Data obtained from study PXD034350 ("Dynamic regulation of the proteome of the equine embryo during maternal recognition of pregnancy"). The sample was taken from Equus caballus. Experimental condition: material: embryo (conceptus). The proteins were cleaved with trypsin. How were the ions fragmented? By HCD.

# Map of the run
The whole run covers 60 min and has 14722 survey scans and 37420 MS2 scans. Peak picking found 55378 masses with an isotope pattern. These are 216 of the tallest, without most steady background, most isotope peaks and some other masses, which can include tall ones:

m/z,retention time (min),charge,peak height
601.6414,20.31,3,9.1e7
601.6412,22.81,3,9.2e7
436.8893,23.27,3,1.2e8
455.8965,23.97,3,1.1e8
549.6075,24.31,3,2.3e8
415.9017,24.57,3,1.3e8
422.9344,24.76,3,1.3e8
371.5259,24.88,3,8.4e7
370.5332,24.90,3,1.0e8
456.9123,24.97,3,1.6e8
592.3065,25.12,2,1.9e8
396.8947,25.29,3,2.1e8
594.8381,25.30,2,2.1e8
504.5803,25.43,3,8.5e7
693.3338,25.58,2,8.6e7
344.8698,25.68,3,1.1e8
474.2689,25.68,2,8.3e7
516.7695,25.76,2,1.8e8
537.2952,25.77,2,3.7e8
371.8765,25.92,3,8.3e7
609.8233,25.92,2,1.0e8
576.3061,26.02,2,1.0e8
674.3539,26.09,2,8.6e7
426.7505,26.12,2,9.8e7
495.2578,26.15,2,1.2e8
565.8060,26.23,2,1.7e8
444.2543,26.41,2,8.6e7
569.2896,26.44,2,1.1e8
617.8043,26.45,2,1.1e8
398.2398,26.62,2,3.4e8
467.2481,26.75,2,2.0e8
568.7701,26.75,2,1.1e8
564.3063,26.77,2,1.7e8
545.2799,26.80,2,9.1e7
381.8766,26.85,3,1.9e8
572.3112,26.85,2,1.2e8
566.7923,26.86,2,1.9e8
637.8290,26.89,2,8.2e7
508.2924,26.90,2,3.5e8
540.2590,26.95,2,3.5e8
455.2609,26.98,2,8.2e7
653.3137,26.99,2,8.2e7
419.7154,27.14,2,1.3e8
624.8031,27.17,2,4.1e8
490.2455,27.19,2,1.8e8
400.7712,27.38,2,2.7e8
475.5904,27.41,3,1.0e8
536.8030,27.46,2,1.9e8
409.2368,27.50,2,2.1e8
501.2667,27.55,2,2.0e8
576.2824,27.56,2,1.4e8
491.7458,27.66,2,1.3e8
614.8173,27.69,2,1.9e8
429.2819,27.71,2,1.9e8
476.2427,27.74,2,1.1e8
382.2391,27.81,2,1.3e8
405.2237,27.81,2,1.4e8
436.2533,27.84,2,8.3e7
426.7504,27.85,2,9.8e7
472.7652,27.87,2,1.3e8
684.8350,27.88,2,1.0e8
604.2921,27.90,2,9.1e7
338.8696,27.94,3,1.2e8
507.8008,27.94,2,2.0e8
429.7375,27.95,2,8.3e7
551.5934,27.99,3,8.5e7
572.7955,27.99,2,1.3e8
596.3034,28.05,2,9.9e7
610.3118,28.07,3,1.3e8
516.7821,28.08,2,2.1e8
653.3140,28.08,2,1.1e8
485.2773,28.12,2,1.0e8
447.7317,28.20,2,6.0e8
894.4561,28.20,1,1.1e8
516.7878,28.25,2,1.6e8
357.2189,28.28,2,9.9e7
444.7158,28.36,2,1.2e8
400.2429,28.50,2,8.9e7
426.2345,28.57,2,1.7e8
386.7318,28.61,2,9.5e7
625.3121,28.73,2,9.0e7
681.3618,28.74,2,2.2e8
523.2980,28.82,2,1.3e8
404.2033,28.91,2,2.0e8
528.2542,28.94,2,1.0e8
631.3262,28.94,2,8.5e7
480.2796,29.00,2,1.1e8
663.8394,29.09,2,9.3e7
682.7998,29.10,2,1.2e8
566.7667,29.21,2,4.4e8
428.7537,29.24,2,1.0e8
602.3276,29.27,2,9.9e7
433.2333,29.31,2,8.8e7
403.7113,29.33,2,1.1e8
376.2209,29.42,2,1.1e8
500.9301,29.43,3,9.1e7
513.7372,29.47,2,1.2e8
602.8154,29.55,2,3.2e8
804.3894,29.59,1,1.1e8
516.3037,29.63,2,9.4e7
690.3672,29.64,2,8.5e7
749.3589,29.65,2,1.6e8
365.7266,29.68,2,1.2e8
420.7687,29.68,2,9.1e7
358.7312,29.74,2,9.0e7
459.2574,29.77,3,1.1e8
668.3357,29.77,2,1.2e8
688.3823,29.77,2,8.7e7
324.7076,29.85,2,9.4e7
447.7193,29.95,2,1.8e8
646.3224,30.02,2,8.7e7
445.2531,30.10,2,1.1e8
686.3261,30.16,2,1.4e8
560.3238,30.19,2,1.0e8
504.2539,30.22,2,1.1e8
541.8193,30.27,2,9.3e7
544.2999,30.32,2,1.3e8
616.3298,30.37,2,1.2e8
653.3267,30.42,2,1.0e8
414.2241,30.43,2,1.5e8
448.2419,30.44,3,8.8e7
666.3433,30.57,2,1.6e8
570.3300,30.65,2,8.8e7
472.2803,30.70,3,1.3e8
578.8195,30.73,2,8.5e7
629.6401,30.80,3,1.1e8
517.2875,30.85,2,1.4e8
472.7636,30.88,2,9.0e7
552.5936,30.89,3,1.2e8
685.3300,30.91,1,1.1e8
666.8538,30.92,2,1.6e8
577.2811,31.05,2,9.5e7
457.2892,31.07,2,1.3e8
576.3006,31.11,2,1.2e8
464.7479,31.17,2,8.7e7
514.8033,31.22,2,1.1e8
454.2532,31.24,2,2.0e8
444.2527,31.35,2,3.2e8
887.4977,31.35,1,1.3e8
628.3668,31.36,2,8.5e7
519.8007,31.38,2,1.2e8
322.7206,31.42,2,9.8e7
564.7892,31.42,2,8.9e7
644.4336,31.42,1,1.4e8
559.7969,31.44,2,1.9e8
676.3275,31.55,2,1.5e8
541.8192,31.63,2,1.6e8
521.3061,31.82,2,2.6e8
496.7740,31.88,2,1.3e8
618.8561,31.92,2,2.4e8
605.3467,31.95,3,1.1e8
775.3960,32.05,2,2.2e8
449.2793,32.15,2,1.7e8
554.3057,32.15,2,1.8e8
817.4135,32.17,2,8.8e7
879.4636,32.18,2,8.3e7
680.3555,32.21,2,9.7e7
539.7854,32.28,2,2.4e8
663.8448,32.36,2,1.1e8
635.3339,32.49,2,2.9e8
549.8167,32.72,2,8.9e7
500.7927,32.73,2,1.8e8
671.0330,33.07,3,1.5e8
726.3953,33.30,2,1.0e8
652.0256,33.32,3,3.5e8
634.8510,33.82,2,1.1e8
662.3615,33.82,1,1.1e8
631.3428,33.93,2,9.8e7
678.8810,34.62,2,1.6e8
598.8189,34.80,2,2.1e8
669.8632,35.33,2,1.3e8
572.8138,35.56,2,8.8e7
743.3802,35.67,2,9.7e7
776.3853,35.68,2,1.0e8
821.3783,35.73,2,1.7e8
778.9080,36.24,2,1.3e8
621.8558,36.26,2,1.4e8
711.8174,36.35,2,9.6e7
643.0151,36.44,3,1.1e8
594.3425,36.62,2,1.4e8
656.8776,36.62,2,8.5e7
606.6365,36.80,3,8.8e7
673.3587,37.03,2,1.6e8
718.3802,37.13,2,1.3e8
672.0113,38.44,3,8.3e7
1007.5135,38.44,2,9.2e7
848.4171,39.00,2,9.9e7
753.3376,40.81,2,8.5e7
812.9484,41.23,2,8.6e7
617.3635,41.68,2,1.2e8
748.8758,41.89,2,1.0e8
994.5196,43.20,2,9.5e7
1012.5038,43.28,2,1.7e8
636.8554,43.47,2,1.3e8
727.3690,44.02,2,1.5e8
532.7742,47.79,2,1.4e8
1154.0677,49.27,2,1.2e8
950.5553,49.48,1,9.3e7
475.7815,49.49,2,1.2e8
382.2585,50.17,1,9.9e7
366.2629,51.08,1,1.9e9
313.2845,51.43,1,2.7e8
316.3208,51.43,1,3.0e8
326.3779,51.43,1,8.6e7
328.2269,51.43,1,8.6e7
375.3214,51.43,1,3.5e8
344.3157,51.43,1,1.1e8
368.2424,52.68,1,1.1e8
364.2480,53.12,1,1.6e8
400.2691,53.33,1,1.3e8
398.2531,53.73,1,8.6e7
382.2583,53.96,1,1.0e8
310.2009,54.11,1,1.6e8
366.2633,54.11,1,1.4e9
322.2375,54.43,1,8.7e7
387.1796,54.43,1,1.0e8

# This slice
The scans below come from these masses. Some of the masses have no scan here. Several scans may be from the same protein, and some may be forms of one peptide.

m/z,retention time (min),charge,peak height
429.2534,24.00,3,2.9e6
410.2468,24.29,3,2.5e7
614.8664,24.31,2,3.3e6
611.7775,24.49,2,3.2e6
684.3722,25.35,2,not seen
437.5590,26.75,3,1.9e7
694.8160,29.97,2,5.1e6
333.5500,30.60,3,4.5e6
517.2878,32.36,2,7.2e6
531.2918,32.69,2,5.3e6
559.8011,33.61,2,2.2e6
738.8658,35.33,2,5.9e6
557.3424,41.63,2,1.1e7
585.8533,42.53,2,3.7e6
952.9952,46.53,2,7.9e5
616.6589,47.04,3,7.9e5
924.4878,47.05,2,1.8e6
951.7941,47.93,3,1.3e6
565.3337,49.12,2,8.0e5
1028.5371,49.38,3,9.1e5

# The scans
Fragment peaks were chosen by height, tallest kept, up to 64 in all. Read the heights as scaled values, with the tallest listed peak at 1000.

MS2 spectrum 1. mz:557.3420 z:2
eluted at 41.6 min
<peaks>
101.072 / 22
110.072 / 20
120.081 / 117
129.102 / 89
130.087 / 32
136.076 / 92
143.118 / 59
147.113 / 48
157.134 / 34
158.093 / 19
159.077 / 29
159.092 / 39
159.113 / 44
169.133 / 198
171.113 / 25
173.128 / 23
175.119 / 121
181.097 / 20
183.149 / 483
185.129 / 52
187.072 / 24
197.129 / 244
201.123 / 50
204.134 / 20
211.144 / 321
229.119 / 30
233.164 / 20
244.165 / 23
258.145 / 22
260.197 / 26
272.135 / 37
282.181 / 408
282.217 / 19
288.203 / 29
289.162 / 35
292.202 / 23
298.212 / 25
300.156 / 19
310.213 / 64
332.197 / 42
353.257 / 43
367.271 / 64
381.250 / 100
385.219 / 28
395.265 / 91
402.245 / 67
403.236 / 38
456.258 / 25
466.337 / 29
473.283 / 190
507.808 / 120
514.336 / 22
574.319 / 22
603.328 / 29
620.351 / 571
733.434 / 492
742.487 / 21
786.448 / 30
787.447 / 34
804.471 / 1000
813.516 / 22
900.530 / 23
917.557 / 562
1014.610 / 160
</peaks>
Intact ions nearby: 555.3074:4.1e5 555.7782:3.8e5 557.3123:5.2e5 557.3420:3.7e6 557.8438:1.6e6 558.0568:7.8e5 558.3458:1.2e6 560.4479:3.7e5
Peak assignments: 175.119 = y1 +R, 289.162 = y2 +N, 402.245 = y3 +L, 473.283 = y4 +A, 620.351 = y5 +F, 733.434 = y6 +L, 804.471 = y7 +A, 917.557 = y8 +L, 1014.610 = y9 +P, 507.808 = y9++, 197.129 = b2 +VP, 310.213 = b3 +L, 381.250 = b4 +A, 158.093 = y1-NH3, 272.135 = y2-NH3, 385.219 = y3-NH3, 456.258 = y4-NH3, 603.328 = y5-NH3, 787.447 = y7-NH3, 900.530 = y8-NH3, 292.202 = b3-H2O, 169.133 = a2, 282.217 = a3, 353.257 = a4, 157.134 = internal-LA-CO, 183.149 = internal-PL-CO, 185.129 = internal-LA, 211.144 = internal-PL, 282.181 = internal-PLA, 298.212 = internal-LAL, 332.197 = internal-ALF, 395.265 = internal-PLAL, 403.236 = internal-ALFA, 120.081 = imm. F
Best match: VPLALFALNR [confident, 99%]
Source protein: Xaa-Pro dipeptidase (PEPD, F6Y2H3)

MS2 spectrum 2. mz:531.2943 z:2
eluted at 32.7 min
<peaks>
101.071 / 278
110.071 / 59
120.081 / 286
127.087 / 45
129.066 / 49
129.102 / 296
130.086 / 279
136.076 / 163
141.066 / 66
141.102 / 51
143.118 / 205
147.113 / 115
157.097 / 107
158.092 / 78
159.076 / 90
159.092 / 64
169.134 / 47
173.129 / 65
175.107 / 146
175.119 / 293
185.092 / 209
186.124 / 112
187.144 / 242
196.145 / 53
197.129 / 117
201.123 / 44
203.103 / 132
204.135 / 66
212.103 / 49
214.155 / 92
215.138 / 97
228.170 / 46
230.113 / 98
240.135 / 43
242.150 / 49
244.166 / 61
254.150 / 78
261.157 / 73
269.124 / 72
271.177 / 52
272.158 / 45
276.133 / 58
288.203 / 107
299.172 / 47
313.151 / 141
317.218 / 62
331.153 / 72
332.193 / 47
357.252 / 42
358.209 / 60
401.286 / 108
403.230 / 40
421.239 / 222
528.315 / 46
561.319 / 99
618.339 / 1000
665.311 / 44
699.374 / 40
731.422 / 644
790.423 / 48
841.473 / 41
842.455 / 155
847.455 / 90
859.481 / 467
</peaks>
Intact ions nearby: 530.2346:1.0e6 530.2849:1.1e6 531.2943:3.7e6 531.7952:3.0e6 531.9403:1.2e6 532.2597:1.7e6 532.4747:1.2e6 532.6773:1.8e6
Peak assignments: 175.119 = y1 +R, 288.203 = y2 +L, 401.286 = y3 +L, 561.319 = y4 +C(+57.02), 618.339 = y5 +G, 731.422 = y6 +I, 859.481 = y7 +Q, 203.103 = b2 +TT, 158.092 = y1-NH3, 271.177 = y2-NH3, 842.455 = y7-NH3, 185.092 = b2-H2O, 313.151 = b3-H2O, 175.107 = a2, 212.103 = internal-TQ-H2O, 214.155 = internal-QI-CO, 230.113 = internal-TQ, 242.150 = internal-QI, 299.172 = internal-QIG, 101.071 = imm. Q
Best match: TTQIGC(+57.02)LLR [confident, 99%]
Source protein: AP-2 complex subunit alpha (AP2A2, A0A9L0R5S8)

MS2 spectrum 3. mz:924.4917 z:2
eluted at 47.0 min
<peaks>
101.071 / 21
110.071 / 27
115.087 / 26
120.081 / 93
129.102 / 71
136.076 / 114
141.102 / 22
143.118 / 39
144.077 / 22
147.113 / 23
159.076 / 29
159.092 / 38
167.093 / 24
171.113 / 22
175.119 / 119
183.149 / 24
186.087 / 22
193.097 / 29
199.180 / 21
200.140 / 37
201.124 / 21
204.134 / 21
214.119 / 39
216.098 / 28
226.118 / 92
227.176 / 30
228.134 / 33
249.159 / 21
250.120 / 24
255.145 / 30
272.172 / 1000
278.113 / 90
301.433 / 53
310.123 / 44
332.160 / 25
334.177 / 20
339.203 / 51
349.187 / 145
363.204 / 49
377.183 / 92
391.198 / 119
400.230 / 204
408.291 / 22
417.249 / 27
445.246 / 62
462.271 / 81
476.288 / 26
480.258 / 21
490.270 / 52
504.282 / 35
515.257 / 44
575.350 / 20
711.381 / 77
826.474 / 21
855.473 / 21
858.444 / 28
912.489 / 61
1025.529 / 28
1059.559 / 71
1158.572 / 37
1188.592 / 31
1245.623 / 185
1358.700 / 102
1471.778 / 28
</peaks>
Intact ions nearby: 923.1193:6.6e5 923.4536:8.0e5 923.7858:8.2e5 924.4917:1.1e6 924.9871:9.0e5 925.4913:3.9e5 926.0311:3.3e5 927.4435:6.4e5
Peak assignments: 175.119 = y1 +R, 272.172 = y2 +P, 515.257 = y5 +AGD, 855.473 = y8 +NLI, 912.489 = y9 +G, 1059.559 = y10 +F, 1188.592 = y11 +E, 1245.623 = y12 +G, 1358.700 = y13 +L, 1471.778 = y14 +I, 214.119 = b3 +VGG, 377.183 = b4 +Y, 490.270 = b5 +I, 255.145 = y2-NH3, 129.102 = a2, 349.187 = a4, 462.271 = a5, 143.118 = internal-LG-CO, 171.113 = internal-LG, 199.180 = internal-IL-CO, 200.140 = internal-NL-CO, 227.176 = internal-IL, 228.134 = internal-NL, 278.113 = internal-GGY, 334.177 = internal-GYI, 391.198 = internal-GGYI, 120.081 = imm. F, 136.076 = imm. Y
Best match: VGGYILGEFGNLIAGDPR [probable, 90%]
Source protein: AP-2 complex subunit alpha (AP2A2, A0A9L0R5S8)

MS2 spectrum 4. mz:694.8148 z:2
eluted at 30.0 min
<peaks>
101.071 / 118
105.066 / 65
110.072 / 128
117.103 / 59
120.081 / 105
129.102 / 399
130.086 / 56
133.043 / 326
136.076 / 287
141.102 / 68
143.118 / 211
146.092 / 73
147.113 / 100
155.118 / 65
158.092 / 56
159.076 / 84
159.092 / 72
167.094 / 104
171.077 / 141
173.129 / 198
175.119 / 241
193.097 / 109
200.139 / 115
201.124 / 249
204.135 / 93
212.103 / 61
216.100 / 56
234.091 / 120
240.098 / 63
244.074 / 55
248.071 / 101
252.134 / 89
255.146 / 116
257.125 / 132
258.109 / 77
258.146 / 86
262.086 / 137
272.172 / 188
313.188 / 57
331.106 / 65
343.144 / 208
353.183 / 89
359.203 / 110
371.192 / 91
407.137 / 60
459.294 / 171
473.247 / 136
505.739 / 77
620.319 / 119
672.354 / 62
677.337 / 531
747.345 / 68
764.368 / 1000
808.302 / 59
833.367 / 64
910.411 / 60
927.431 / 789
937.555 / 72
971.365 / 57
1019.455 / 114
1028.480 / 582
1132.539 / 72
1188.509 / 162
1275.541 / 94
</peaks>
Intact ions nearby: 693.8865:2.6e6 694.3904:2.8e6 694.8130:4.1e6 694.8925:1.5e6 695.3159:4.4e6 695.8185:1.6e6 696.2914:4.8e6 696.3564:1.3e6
Peak assignments: 175.119 = y1 +R, 272.172 = y2 +P, 359.203 = y3 +S, 473.247 = y4 +N, 620.319 = y5 +F, 677.337 = y6 +G, 764.368 = y7 +S, 927.431 = y8 +Y, 1028.480 = y9 +T, 1188.509 = y10 +C(+57.02), 1275.541 = y11 +S, 201.124 = b2 +LS, 158.092 = y1-NH3, 255.146 = y2-NH3, 747.345 = y7-NH3, 910.411 = y8-NH3, 505.739 = y9-H2O++, 343.144 = b3-H2O, 173.129 = a2, 234.091 = internal-C(+57.02)T-CO, 244.074 = internal-C(+57.02)T-H2O, 248.071 = internal-SC(+57.02), 262.086 = internal-C(+57.02)T, 120.081 = imm. F, 133.043 = imm. C(cam), 136.076 = imm. Y
Best match: LSC(+57.02)TYSGFNSPR [confident, 99%]
Source protein: Junctional adhesion molecule A (F11R, F7B6C3)

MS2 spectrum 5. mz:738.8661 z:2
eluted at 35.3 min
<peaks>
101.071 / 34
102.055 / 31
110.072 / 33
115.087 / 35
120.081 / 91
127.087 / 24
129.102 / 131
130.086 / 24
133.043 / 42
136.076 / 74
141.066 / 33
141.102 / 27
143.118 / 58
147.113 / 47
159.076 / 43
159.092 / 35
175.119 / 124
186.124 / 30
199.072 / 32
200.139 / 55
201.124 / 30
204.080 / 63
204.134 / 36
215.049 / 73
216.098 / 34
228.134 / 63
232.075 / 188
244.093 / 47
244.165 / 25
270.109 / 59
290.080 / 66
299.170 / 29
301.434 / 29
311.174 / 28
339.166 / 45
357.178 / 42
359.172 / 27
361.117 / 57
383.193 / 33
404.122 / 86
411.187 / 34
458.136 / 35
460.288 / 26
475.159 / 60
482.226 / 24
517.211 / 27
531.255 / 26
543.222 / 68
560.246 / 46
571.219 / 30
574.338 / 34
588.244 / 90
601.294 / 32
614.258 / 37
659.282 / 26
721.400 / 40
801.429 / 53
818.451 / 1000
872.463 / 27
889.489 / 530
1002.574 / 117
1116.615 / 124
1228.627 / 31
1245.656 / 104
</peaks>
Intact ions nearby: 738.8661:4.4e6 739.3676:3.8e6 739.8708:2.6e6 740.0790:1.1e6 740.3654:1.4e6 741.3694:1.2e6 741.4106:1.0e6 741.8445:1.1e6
Peak assignments: 175.119 = y1 +R, 460.288 = y4 +TAL, 721.400 = y6 +FN, 818.451 = y7 +P, 889.489 = y8 +A, 1002.574 = y9 +L, 1116.615 = y10 +N, 1245.656 = y11 +E, 232.075 = b2 +AC(+57.02), 361.117 = b3 +E, 475.159 = b4 +N, 588.244 = b5 +L, 659.282 = b6 +A, 801.429 = y7-NH3, 872.463 = y8-NH3, 1228.627 = y11-NH3, 458.136 = b4-NH3, 571.219 = b5-NH3, 204.080 = a2, 560.246 = a5, 200.139 = internal-NL-CO, 216.098 = internal-NT, 228.134 = internal-NL, 244.093 = internal-EN, 290.080 = internal-C(+57.02)E, 299.170 = internal-NLA, 339.166 = internal-ENL-H2O, 357.178 = internal-ENL, 359.172 = internal-PFN, 404.122 = internal-C(+57.02)EN, 517.211 = internal-C(+57.02)ENL, 531.255 = internal-PFNTA, 102.055 = imm. E, 120.081 = imm. F, 133.043 = imm. C(cam)
Best match: AC(+57.02)ENLAPFNTALR [confident, 99%]
Source protein: Aminoacyl tRNA synthase complex-interacting multifunctional protein 2 (AIMP2, F7D5D9)

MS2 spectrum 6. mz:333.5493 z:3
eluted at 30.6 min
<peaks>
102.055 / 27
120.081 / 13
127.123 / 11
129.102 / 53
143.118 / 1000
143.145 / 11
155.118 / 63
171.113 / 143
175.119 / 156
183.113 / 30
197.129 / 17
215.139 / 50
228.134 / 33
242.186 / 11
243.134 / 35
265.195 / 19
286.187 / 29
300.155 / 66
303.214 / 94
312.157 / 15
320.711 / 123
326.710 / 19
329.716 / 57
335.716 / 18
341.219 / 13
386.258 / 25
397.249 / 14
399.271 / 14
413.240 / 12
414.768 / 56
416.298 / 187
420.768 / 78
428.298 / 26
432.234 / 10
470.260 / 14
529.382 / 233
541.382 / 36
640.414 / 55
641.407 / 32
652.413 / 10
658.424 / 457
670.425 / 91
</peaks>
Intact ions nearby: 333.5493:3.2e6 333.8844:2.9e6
Peak assignments: 303.214 = y2 +RK, 416.298 = y3 +I, 529.382 = y4 +L, 265.195 = y4++, 658.424 = y5 +E, 329.716 = y5++, 341.219 = b3 +QIV, 470.260 = b4 +E, 129.102 = y1-H2O, 286.187 = y2-NH3, 399.271 = y3-NH3, 640.414 = y5-H2O, 320.711 = y5-H2O++, 102.055 = imm. E
Best match: QIVELIRK [probable, 95%]
Source protein: 5' exonuclease Apollo (DCLRE1B, A0A9L0TNA1)

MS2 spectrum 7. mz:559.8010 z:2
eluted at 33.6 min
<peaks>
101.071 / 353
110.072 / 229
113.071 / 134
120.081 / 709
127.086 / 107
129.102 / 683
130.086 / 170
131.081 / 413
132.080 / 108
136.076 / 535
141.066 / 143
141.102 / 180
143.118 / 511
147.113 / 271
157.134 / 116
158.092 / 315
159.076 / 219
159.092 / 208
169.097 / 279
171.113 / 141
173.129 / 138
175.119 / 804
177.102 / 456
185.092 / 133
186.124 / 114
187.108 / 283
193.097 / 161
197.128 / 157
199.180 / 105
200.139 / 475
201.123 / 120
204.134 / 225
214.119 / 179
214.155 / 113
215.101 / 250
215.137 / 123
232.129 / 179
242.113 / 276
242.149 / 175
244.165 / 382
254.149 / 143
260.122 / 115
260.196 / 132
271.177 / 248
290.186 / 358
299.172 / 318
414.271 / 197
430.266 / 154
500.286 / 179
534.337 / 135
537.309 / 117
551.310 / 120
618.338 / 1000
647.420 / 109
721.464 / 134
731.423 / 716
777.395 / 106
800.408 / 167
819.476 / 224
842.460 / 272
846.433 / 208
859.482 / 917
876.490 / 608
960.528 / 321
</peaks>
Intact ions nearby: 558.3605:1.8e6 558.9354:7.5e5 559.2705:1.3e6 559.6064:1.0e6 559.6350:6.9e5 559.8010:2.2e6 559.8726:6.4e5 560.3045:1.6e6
Compared with scan 2, the neutral mass is about 57.01 Da heavier. Recurring here: that scan's y1, y5, y6 and y7. Shifted by that mass: scan 2's b2 to 260.122.
Peak assignments: 175.119 = y1 +R, 618.338 = y5, 731.423 = y6 +I, 859.482 = y7 +Q, 960.528 = y8 +T, 159.076 = b1 +(+57.02)-T, 260.122 = b2 +T, 158.092 = y1-NH3, 271.177 = y2-NH3, 842.460 = y7-NH3, 242.113 = b2-H2O, 131.081 = a1, 232.129 = a2, 299.172 = internal-QIG, 101.071 = imm. Q
Best match: (+57.02)-TTQIGC(+57.02)LLR [probable, 85%]
Source protein: AP-2 complex subunit alpha (AP2A2, A0A9L0R5S8)

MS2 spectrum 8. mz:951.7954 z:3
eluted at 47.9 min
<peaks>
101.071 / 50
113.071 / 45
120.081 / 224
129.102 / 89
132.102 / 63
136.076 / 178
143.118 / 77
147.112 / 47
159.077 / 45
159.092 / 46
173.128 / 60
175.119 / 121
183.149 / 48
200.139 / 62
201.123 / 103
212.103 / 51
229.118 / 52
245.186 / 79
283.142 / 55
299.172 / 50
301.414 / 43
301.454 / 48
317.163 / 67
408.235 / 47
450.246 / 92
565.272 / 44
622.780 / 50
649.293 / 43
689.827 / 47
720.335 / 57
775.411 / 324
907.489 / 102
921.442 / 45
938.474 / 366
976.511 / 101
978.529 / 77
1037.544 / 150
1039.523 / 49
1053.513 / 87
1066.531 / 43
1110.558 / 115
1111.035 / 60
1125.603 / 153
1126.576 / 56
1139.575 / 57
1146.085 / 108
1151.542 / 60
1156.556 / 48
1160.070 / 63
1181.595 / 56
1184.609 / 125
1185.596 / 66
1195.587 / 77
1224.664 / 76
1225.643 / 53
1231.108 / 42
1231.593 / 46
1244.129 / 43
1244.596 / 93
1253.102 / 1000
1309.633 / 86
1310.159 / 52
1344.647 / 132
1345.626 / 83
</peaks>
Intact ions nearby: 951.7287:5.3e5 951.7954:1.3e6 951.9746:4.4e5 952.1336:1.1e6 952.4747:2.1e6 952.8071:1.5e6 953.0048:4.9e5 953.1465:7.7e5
Peak assignments: no ion series assigned
Best match: none found

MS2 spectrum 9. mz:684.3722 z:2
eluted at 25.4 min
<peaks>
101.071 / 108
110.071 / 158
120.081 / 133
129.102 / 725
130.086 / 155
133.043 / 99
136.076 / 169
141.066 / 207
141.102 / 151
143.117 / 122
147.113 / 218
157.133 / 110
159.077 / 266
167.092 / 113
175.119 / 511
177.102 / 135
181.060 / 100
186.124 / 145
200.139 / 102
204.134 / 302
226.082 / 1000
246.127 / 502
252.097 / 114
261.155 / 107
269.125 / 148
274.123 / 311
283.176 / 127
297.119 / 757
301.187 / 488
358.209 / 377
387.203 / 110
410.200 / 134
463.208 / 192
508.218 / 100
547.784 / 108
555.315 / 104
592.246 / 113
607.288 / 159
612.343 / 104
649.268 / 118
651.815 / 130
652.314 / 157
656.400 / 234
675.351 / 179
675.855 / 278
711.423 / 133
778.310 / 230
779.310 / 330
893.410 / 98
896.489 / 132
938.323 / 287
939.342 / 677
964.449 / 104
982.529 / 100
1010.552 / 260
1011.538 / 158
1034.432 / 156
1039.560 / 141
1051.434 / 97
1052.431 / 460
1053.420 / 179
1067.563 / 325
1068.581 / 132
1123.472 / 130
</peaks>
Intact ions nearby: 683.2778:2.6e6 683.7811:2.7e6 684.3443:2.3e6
Peak assignments: no ion series assigned
Best match: no peptide assigned

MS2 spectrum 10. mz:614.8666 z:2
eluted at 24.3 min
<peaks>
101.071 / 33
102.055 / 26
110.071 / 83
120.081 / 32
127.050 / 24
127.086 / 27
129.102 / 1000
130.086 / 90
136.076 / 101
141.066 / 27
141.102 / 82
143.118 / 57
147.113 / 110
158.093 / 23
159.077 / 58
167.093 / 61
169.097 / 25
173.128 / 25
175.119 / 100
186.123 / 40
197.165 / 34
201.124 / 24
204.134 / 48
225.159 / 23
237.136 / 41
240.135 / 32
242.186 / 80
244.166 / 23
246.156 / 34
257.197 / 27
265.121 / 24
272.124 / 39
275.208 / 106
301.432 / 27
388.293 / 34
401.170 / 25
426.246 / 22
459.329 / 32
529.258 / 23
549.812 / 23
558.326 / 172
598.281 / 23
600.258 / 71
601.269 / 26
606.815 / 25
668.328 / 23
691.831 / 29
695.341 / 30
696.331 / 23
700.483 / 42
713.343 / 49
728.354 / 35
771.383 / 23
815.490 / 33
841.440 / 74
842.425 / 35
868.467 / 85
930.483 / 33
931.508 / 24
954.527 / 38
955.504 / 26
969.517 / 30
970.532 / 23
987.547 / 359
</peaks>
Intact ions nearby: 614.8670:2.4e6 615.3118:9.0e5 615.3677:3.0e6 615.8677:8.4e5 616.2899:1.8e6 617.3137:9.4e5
Peak assignments: 147.113 = y1 +K, 275.208 = y2 +K, 388.293 = y3 +I, 459.329 = y4 +A, 815.490 = y7 +DLQ, 987.547 = y9 +GD, 558.326 = y10++ +K, 242.186 = b2 +LK, 529.258 = b5 +GDD, 841.440 = b8 +LQA, 954.527 = b9 +I, 129.102 = y1-H2O, 130.086 = y1-NH3, 257.197 = y2-H2O, 970.532 = y9-NH3, 549.812 = y10-NH3++, 225.159 = b2-NH3, 401.170 = internal-GDDL, 101.071 = imm. Q
Best match: LKGDDLQAIKK [confident, 99%]
Source protein: Heterogeneous nuclear ribonucleoprotein C (HNRNPC, F6SNV2)

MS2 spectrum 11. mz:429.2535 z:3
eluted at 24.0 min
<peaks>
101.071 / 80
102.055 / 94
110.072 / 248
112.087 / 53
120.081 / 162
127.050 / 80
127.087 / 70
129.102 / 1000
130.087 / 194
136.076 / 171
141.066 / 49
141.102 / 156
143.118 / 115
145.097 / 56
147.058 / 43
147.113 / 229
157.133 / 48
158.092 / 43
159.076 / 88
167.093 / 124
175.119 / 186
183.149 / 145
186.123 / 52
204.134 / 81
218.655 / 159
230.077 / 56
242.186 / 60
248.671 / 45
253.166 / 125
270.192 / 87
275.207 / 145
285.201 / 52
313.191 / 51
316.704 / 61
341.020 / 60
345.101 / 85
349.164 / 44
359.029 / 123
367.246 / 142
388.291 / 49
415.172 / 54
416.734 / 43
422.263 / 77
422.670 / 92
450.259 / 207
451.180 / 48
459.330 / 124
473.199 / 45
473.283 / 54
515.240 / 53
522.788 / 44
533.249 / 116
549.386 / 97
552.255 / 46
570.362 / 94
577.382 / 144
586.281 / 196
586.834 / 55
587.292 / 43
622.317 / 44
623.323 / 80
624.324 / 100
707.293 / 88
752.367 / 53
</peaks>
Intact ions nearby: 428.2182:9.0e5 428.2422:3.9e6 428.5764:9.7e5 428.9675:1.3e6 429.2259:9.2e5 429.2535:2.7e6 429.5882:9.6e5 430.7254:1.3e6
Peak assignments: 147.113 = y1 +K, 275.207 = y2 +K, 388.291 = y3 +I, 459.330 = y4 +A, 522.788 = y9++, 586.834 = y10++ +K, 242.186 = b2 +LK, 586.281 = b5 +GDD(+57.02), 129.102 = y1-H2O, 130.087 = y1-NH3, 570.362 = y5-NH3, 141.102 = b3-H2O++, 101.071 = imm. Q
Best match: LKGDD(+57.02)LQAIKK [unlikely, 35%] or LKGD(+57.02)DLQAIKK [unlikely, 35%]
Source protein: Heterogeneous nuclear ribonucleoprotein C (HNRNPC, F6SNV2), if the peptide is right

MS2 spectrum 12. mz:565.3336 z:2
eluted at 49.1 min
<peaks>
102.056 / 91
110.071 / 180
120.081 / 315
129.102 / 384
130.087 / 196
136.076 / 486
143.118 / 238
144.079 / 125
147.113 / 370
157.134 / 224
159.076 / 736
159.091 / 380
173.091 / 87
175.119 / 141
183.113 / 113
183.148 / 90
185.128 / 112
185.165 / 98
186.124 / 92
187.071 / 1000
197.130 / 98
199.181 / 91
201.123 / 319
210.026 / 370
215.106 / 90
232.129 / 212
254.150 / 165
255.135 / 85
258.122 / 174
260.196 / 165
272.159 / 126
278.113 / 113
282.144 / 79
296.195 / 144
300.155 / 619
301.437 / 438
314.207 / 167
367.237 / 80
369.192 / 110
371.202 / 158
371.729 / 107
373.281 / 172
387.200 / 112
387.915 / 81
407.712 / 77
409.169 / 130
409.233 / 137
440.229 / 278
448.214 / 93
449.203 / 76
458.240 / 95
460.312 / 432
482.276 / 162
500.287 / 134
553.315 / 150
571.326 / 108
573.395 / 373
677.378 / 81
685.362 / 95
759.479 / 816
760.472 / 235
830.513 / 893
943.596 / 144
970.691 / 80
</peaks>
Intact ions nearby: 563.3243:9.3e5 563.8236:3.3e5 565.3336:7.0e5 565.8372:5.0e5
Peak assignments: 147.113 = y1 +K, 260.196 = y2 +I, 373.281 = y3 +L, 460.312 = y4 +S, 573.395 = y5 +L, 759.479 = y6 +W, 830.513 = y7 +A, 943.596 = y8 +L, 187.071 = b2 +DA, 300.155 = b3 +L, 129.102 = y1-H2O, 130.087 = y1-NH3, 371.729 = y6-NH3++, 282.144 = b3-H2O, 159.076 = a2, 272.159 = a3, 157.134 = internal-AL-CO, 183.113 = internal-LS-H2O, 185.128 = internal-AL, 201.123 = internal-LS, 258.122 = internal-AW, 296.195 = internal-LSL-H2O, 314.207 = internal-LSL, 369.192 = internal-WLS-H2O, 387.200 = internal-WLS, 458.240 = internal-AWLS, 500.287 = internal-WLSL, 159.091 = imm. W
Best match: DALAWLSLIK [confident, 99%]
Source protein: Deoxyribose-phosphate aldolase (DERA, A0A3Q2HI48)

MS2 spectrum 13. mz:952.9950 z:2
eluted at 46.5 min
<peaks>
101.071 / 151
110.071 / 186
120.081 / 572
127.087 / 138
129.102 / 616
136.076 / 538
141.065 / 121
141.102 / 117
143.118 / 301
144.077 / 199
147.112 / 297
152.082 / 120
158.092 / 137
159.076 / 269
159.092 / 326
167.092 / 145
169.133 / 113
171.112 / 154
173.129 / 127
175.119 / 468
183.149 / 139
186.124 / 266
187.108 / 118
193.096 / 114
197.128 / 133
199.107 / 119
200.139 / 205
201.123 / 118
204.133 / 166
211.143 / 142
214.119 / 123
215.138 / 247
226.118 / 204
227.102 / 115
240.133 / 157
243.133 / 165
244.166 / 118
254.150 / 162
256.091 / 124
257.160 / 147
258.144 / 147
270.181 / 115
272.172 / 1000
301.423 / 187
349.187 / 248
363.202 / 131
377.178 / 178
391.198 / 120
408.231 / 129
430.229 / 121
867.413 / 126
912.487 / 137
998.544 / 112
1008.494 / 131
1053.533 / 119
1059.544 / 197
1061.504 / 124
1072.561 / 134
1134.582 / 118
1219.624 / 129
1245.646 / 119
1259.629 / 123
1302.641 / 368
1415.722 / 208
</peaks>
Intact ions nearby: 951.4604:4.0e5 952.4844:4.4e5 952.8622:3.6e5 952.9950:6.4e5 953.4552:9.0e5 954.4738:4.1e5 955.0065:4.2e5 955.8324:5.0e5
Against scan 3, the neutral mass is about 57.01 Da heavier. Shared peaks include that scan's b3, b4, y1, y2, y9 and y10. Moved by the same mass: that scan's y12 to 1302.641, y13 to 1415.722.
Peak assignments: 175.119 = y1 +R, 272.172 = y2 +P, 912.487 = y9, 1059.544 = y10 +F, 1302.641 = y12 +GE(+57.02), 1415.722 = y13 +L, 214.119 = b3 +VGG, 377.178 = b4 +Y, 158.092 = y1-NH3, 1259.629 = b12-H2O, 129.102 = a2, 186.124 = a3, 349.187 = a4, 391.198 = internal-GGYI, 120.081 = imm. F, 136.076 = imm. Y
Best match: VGGYILGE(+57.02)FGNLIAGDPR [likely, 75%]
Source protein: AP-2 complex subunit alpha (AP2A2, A0A9L0R5S8), if the peptide is right

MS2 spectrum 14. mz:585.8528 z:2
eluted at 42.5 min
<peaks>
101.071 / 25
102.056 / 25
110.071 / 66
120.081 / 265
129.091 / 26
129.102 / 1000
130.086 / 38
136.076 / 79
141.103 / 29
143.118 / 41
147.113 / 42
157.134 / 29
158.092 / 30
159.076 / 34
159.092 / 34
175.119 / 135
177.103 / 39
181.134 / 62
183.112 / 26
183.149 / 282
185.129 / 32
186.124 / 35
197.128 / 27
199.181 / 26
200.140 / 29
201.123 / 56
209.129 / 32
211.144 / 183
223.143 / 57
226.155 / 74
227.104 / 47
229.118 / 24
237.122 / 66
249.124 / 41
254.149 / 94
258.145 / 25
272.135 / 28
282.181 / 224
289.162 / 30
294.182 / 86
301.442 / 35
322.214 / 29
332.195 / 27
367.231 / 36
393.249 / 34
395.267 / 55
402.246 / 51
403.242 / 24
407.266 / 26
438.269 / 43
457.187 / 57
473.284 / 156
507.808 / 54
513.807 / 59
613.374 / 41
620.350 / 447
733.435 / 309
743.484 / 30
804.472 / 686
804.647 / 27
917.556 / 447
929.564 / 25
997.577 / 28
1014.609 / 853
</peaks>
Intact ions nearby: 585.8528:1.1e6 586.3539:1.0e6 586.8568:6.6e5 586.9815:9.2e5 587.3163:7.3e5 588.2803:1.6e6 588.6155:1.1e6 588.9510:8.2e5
Compared with scan 1, the neutral mass is about 57.02 Da heavier. The peaks in common include scan 1's y3, y4, y5, y6, y7, y8, y9 and y9++. Moved by the same mass: that scan's b2 to 254.149, b3 to 367.231, b4 to 438.269.
Peak assignments: 175.119 = y1 +R, 289.162 = y2 +N, 402.246 = y3 +L, 473.284 = y4 +A, 620.350 = y5 +F, 733.435 = y6 +L, 804.472 = y7 +A, 917.556 = y8 +L, 1014.609 = y9 +P, 507.808 = y9++, 254.149 = b2 +(+57.02)-VP, 367.231 = b3 +L, 438.269 = b4 +A, 158.092 = y1-NH3, 272.135 = y2-NH3, 997.577 = y9-NH3, 129.102 = a1, 226.155 = a2, 157.134 = internal-LA-CO, 183.149 = internal-PL-CO, 185.129 = internal-LA, 211.144 = internal-PL, 282.181 = internal-PLA, 332.195 = internal-ALF, 395.267 = internal-PLAL, 613.374 = internal-PLALFA, 120.081 = imm. F
Best match: (+57.02)-VPLALFALNR [probable, 85%]
Source protein: Xaa-Pro dipeptidase (PEPD, F6Y2H3)

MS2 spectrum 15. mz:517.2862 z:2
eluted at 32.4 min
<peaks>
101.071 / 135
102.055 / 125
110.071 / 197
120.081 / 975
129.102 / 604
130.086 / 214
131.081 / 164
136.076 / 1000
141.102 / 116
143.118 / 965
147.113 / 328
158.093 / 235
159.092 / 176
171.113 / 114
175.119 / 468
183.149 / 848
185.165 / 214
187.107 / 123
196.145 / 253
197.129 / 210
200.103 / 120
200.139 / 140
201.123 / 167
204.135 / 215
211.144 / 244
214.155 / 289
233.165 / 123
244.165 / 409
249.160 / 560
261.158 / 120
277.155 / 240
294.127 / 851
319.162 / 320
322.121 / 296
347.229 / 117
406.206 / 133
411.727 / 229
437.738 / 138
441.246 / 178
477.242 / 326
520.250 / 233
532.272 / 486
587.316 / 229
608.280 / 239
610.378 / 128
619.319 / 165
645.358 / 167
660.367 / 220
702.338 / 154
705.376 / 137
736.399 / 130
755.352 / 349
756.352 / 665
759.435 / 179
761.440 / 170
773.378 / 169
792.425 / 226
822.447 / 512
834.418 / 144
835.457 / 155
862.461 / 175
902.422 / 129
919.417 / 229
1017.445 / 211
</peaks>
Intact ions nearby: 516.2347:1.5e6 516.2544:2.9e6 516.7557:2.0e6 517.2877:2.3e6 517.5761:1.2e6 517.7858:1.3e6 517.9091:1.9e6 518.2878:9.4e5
Peak assignments: 147.113 = y1 +K, 319.162 = y2 +D(+57.02), 532.272 = y5 +GGV, 645.358 = y6 +L, 792.425 = y7 +F, 129.102 = y1-H2O, 130.086 = y1-NH3, 101.071 = a1, 214.155 = a2, 120.081 = imm. F
Best match: QIFLGGVD(+57.02)K [likely, 75%]
Source protein: ADP/ATP translocase (SLC25A5, F7BIR2), if the peptide is right

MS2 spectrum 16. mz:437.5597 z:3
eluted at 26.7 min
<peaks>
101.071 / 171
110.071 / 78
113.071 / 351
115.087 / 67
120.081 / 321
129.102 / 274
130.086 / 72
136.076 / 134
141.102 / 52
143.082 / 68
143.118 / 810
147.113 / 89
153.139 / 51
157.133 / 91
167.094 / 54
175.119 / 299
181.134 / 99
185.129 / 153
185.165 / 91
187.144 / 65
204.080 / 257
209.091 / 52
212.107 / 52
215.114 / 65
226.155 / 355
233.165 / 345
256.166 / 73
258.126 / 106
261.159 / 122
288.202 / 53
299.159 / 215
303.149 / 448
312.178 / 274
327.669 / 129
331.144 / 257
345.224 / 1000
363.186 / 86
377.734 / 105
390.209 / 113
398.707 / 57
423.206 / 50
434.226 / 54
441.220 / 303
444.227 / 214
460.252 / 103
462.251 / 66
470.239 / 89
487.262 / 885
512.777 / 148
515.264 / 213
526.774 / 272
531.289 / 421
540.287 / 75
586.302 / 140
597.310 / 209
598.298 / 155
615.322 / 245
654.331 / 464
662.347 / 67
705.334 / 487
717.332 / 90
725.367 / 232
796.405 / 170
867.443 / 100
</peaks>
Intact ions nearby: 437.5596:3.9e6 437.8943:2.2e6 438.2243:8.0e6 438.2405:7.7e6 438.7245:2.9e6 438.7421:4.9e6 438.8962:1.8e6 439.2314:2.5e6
Peak assignments: 175.119 = y1 +R, 540.287 = y6, 597.310 = y7 +G, 299.159 = y7++, 327.669 = y8++ +G, 215.114 = y2-NH3, 654.331 = p++, 101.071 = imm. Q
Best match: SVQAGNPGGPGPGGR picked at isotope +3 [possible, 60%]
Source protein: Far upstream element-binding protein 1 (FUBP1, F6ZYU6), if the peptide is right

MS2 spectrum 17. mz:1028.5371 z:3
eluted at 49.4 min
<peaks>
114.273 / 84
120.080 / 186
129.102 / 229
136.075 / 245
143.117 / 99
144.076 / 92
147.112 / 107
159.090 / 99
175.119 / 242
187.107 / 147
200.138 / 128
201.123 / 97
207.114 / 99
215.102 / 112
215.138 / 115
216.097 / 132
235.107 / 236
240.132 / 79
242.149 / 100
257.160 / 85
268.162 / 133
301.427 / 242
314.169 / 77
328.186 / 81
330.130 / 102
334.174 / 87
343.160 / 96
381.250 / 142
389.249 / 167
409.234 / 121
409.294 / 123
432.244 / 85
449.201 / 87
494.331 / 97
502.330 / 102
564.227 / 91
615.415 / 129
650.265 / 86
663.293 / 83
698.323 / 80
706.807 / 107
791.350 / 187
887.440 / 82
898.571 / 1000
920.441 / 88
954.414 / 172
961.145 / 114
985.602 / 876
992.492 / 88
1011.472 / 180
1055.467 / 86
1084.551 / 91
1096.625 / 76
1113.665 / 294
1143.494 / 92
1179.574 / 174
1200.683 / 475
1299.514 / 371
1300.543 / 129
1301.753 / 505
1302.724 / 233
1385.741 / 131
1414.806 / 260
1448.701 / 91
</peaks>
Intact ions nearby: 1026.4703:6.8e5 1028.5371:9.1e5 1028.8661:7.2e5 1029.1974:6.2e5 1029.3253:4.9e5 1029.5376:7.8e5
Peak assignments: 175.119 = y1 +R, 389.249 = y3 +TL, 502.330 = y4 +L, 615.415 = y5 +L, 898.571 = y8 +PSV, 985.602 = y9 +S, 1113.665 = y10 +Q, 1200.683 = y11 +S, 1301.753 = y12 +T, 1414.806 = y13 +L, 235.107 = b2 +YA, 334.174 = b3 +V, 449.201 = b4 +D, 564.227 = b5 +D, 663.293 = b6 +V, 791.350 = b7 +Q, 954.414 = b8 +Y, 1055.467 = b9 +T, 1299.514 = b11 +DE, 1096.625 = y10-NH3, 207.114 = a2, 187.107 = internal-SV, 215.102 = internal-VD, 215.138 = internal-LT, 216.097 = internal-SQ, 314.169 = internal-EIA, 330.130 = internal-VDD, 343.160 = internal-DVQ, 136.075 = imm. Y
Best match: YAVDDVQYTDEIASVLTSQSPSVLLTLR [probable, 90%]
Source protein: Xaa-Pro dipeptidase (PEPD, F6Y2H3)

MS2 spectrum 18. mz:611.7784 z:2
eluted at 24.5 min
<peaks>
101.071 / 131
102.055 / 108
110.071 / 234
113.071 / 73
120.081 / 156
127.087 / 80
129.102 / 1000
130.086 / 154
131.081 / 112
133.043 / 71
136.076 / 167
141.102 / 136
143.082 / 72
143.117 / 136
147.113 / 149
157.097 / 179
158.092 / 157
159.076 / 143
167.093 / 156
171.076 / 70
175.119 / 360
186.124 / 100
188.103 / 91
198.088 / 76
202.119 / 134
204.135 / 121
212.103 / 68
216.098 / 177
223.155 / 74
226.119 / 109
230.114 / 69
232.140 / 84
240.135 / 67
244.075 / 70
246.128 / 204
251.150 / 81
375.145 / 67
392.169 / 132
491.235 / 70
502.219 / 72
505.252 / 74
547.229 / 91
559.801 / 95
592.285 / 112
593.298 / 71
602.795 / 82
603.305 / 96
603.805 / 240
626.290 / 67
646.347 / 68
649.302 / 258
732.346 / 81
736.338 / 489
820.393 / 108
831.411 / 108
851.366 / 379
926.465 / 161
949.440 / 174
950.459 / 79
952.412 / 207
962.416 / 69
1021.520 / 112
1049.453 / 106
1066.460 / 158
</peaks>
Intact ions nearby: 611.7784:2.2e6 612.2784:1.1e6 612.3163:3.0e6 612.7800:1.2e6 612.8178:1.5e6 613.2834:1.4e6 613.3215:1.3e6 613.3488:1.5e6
Peak assignments: no ion series assigned
Best match: unidentified

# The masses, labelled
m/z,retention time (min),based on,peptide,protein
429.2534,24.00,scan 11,LKGDD(+57.02)LQAIKK (only a guess),"HNRNPC, if the peptide is right"
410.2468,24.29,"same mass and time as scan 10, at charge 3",LKGDDLQAIKK,HNRNPC
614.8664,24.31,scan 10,LKGDDLQAIKK,HNRNPC
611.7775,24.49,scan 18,no label,-
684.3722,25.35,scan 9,no label,-
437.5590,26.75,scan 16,SVQAGNPGGPGPGGR picked at isotope +3 (uncertain),"FUBP1, if the peptide is right"
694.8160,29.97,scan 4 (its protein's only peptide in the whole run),LSC(+57.02)TYSGFNSPR,F11R (rests on one peptide)
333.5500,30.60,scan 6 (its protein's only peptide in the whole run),QIVELIRK,DCLRE1B (rests on one peptide)
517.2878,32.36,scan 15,QIFLGGVD(+57.02)K (uncertain),"SLC25A5, if the peptide is right"
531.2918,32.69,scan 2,TTQIGC(+57.02)LLR,AP2A2
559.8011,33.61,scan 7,(+57.02)-TTQIGC(+57.02)LLR,AP2A2
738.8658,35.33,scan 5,AC(+57.02)ENLAPFNTALR,AIMP2
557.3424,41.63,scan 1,VPLALFALNR,PEPD
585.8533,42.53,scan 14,(+57.02)-VPLALFALNR,PEPD
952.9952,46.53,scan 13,VGGYILGE(+57.02)FGNLIAGDPR (uncertain),"AP2A2, if the peptide is right"
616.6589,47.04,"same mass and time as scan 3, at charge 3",VGGYILGEFGNLIAGDPR,AP2A2
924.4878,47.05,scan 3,VGGYILGEFGNLIAGDPR,AP2A2
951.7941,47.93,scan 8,no label,-
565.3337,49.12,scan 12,DALAWLSLIK,DERA
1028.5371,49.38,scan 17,YAVDDVQYTDEIASVLTSQSPSVLLTLR,PEPD

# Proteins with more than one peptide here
- Scans 1, 14 and 17: 2 peptides of Xaa-Pro dipeptidase (PEPD, F6Y2H3). These scans cover residues 18-27 and 121-148 of its 470 residues.
- Scans 2, 3 and 7: 2 peptides of AP-2 complex subunit alpha (AP2A2, A0A9L0R5S8). These scans cover residues 471-488 and 869-877 of its 910 residues. Scan 13 may belong here too.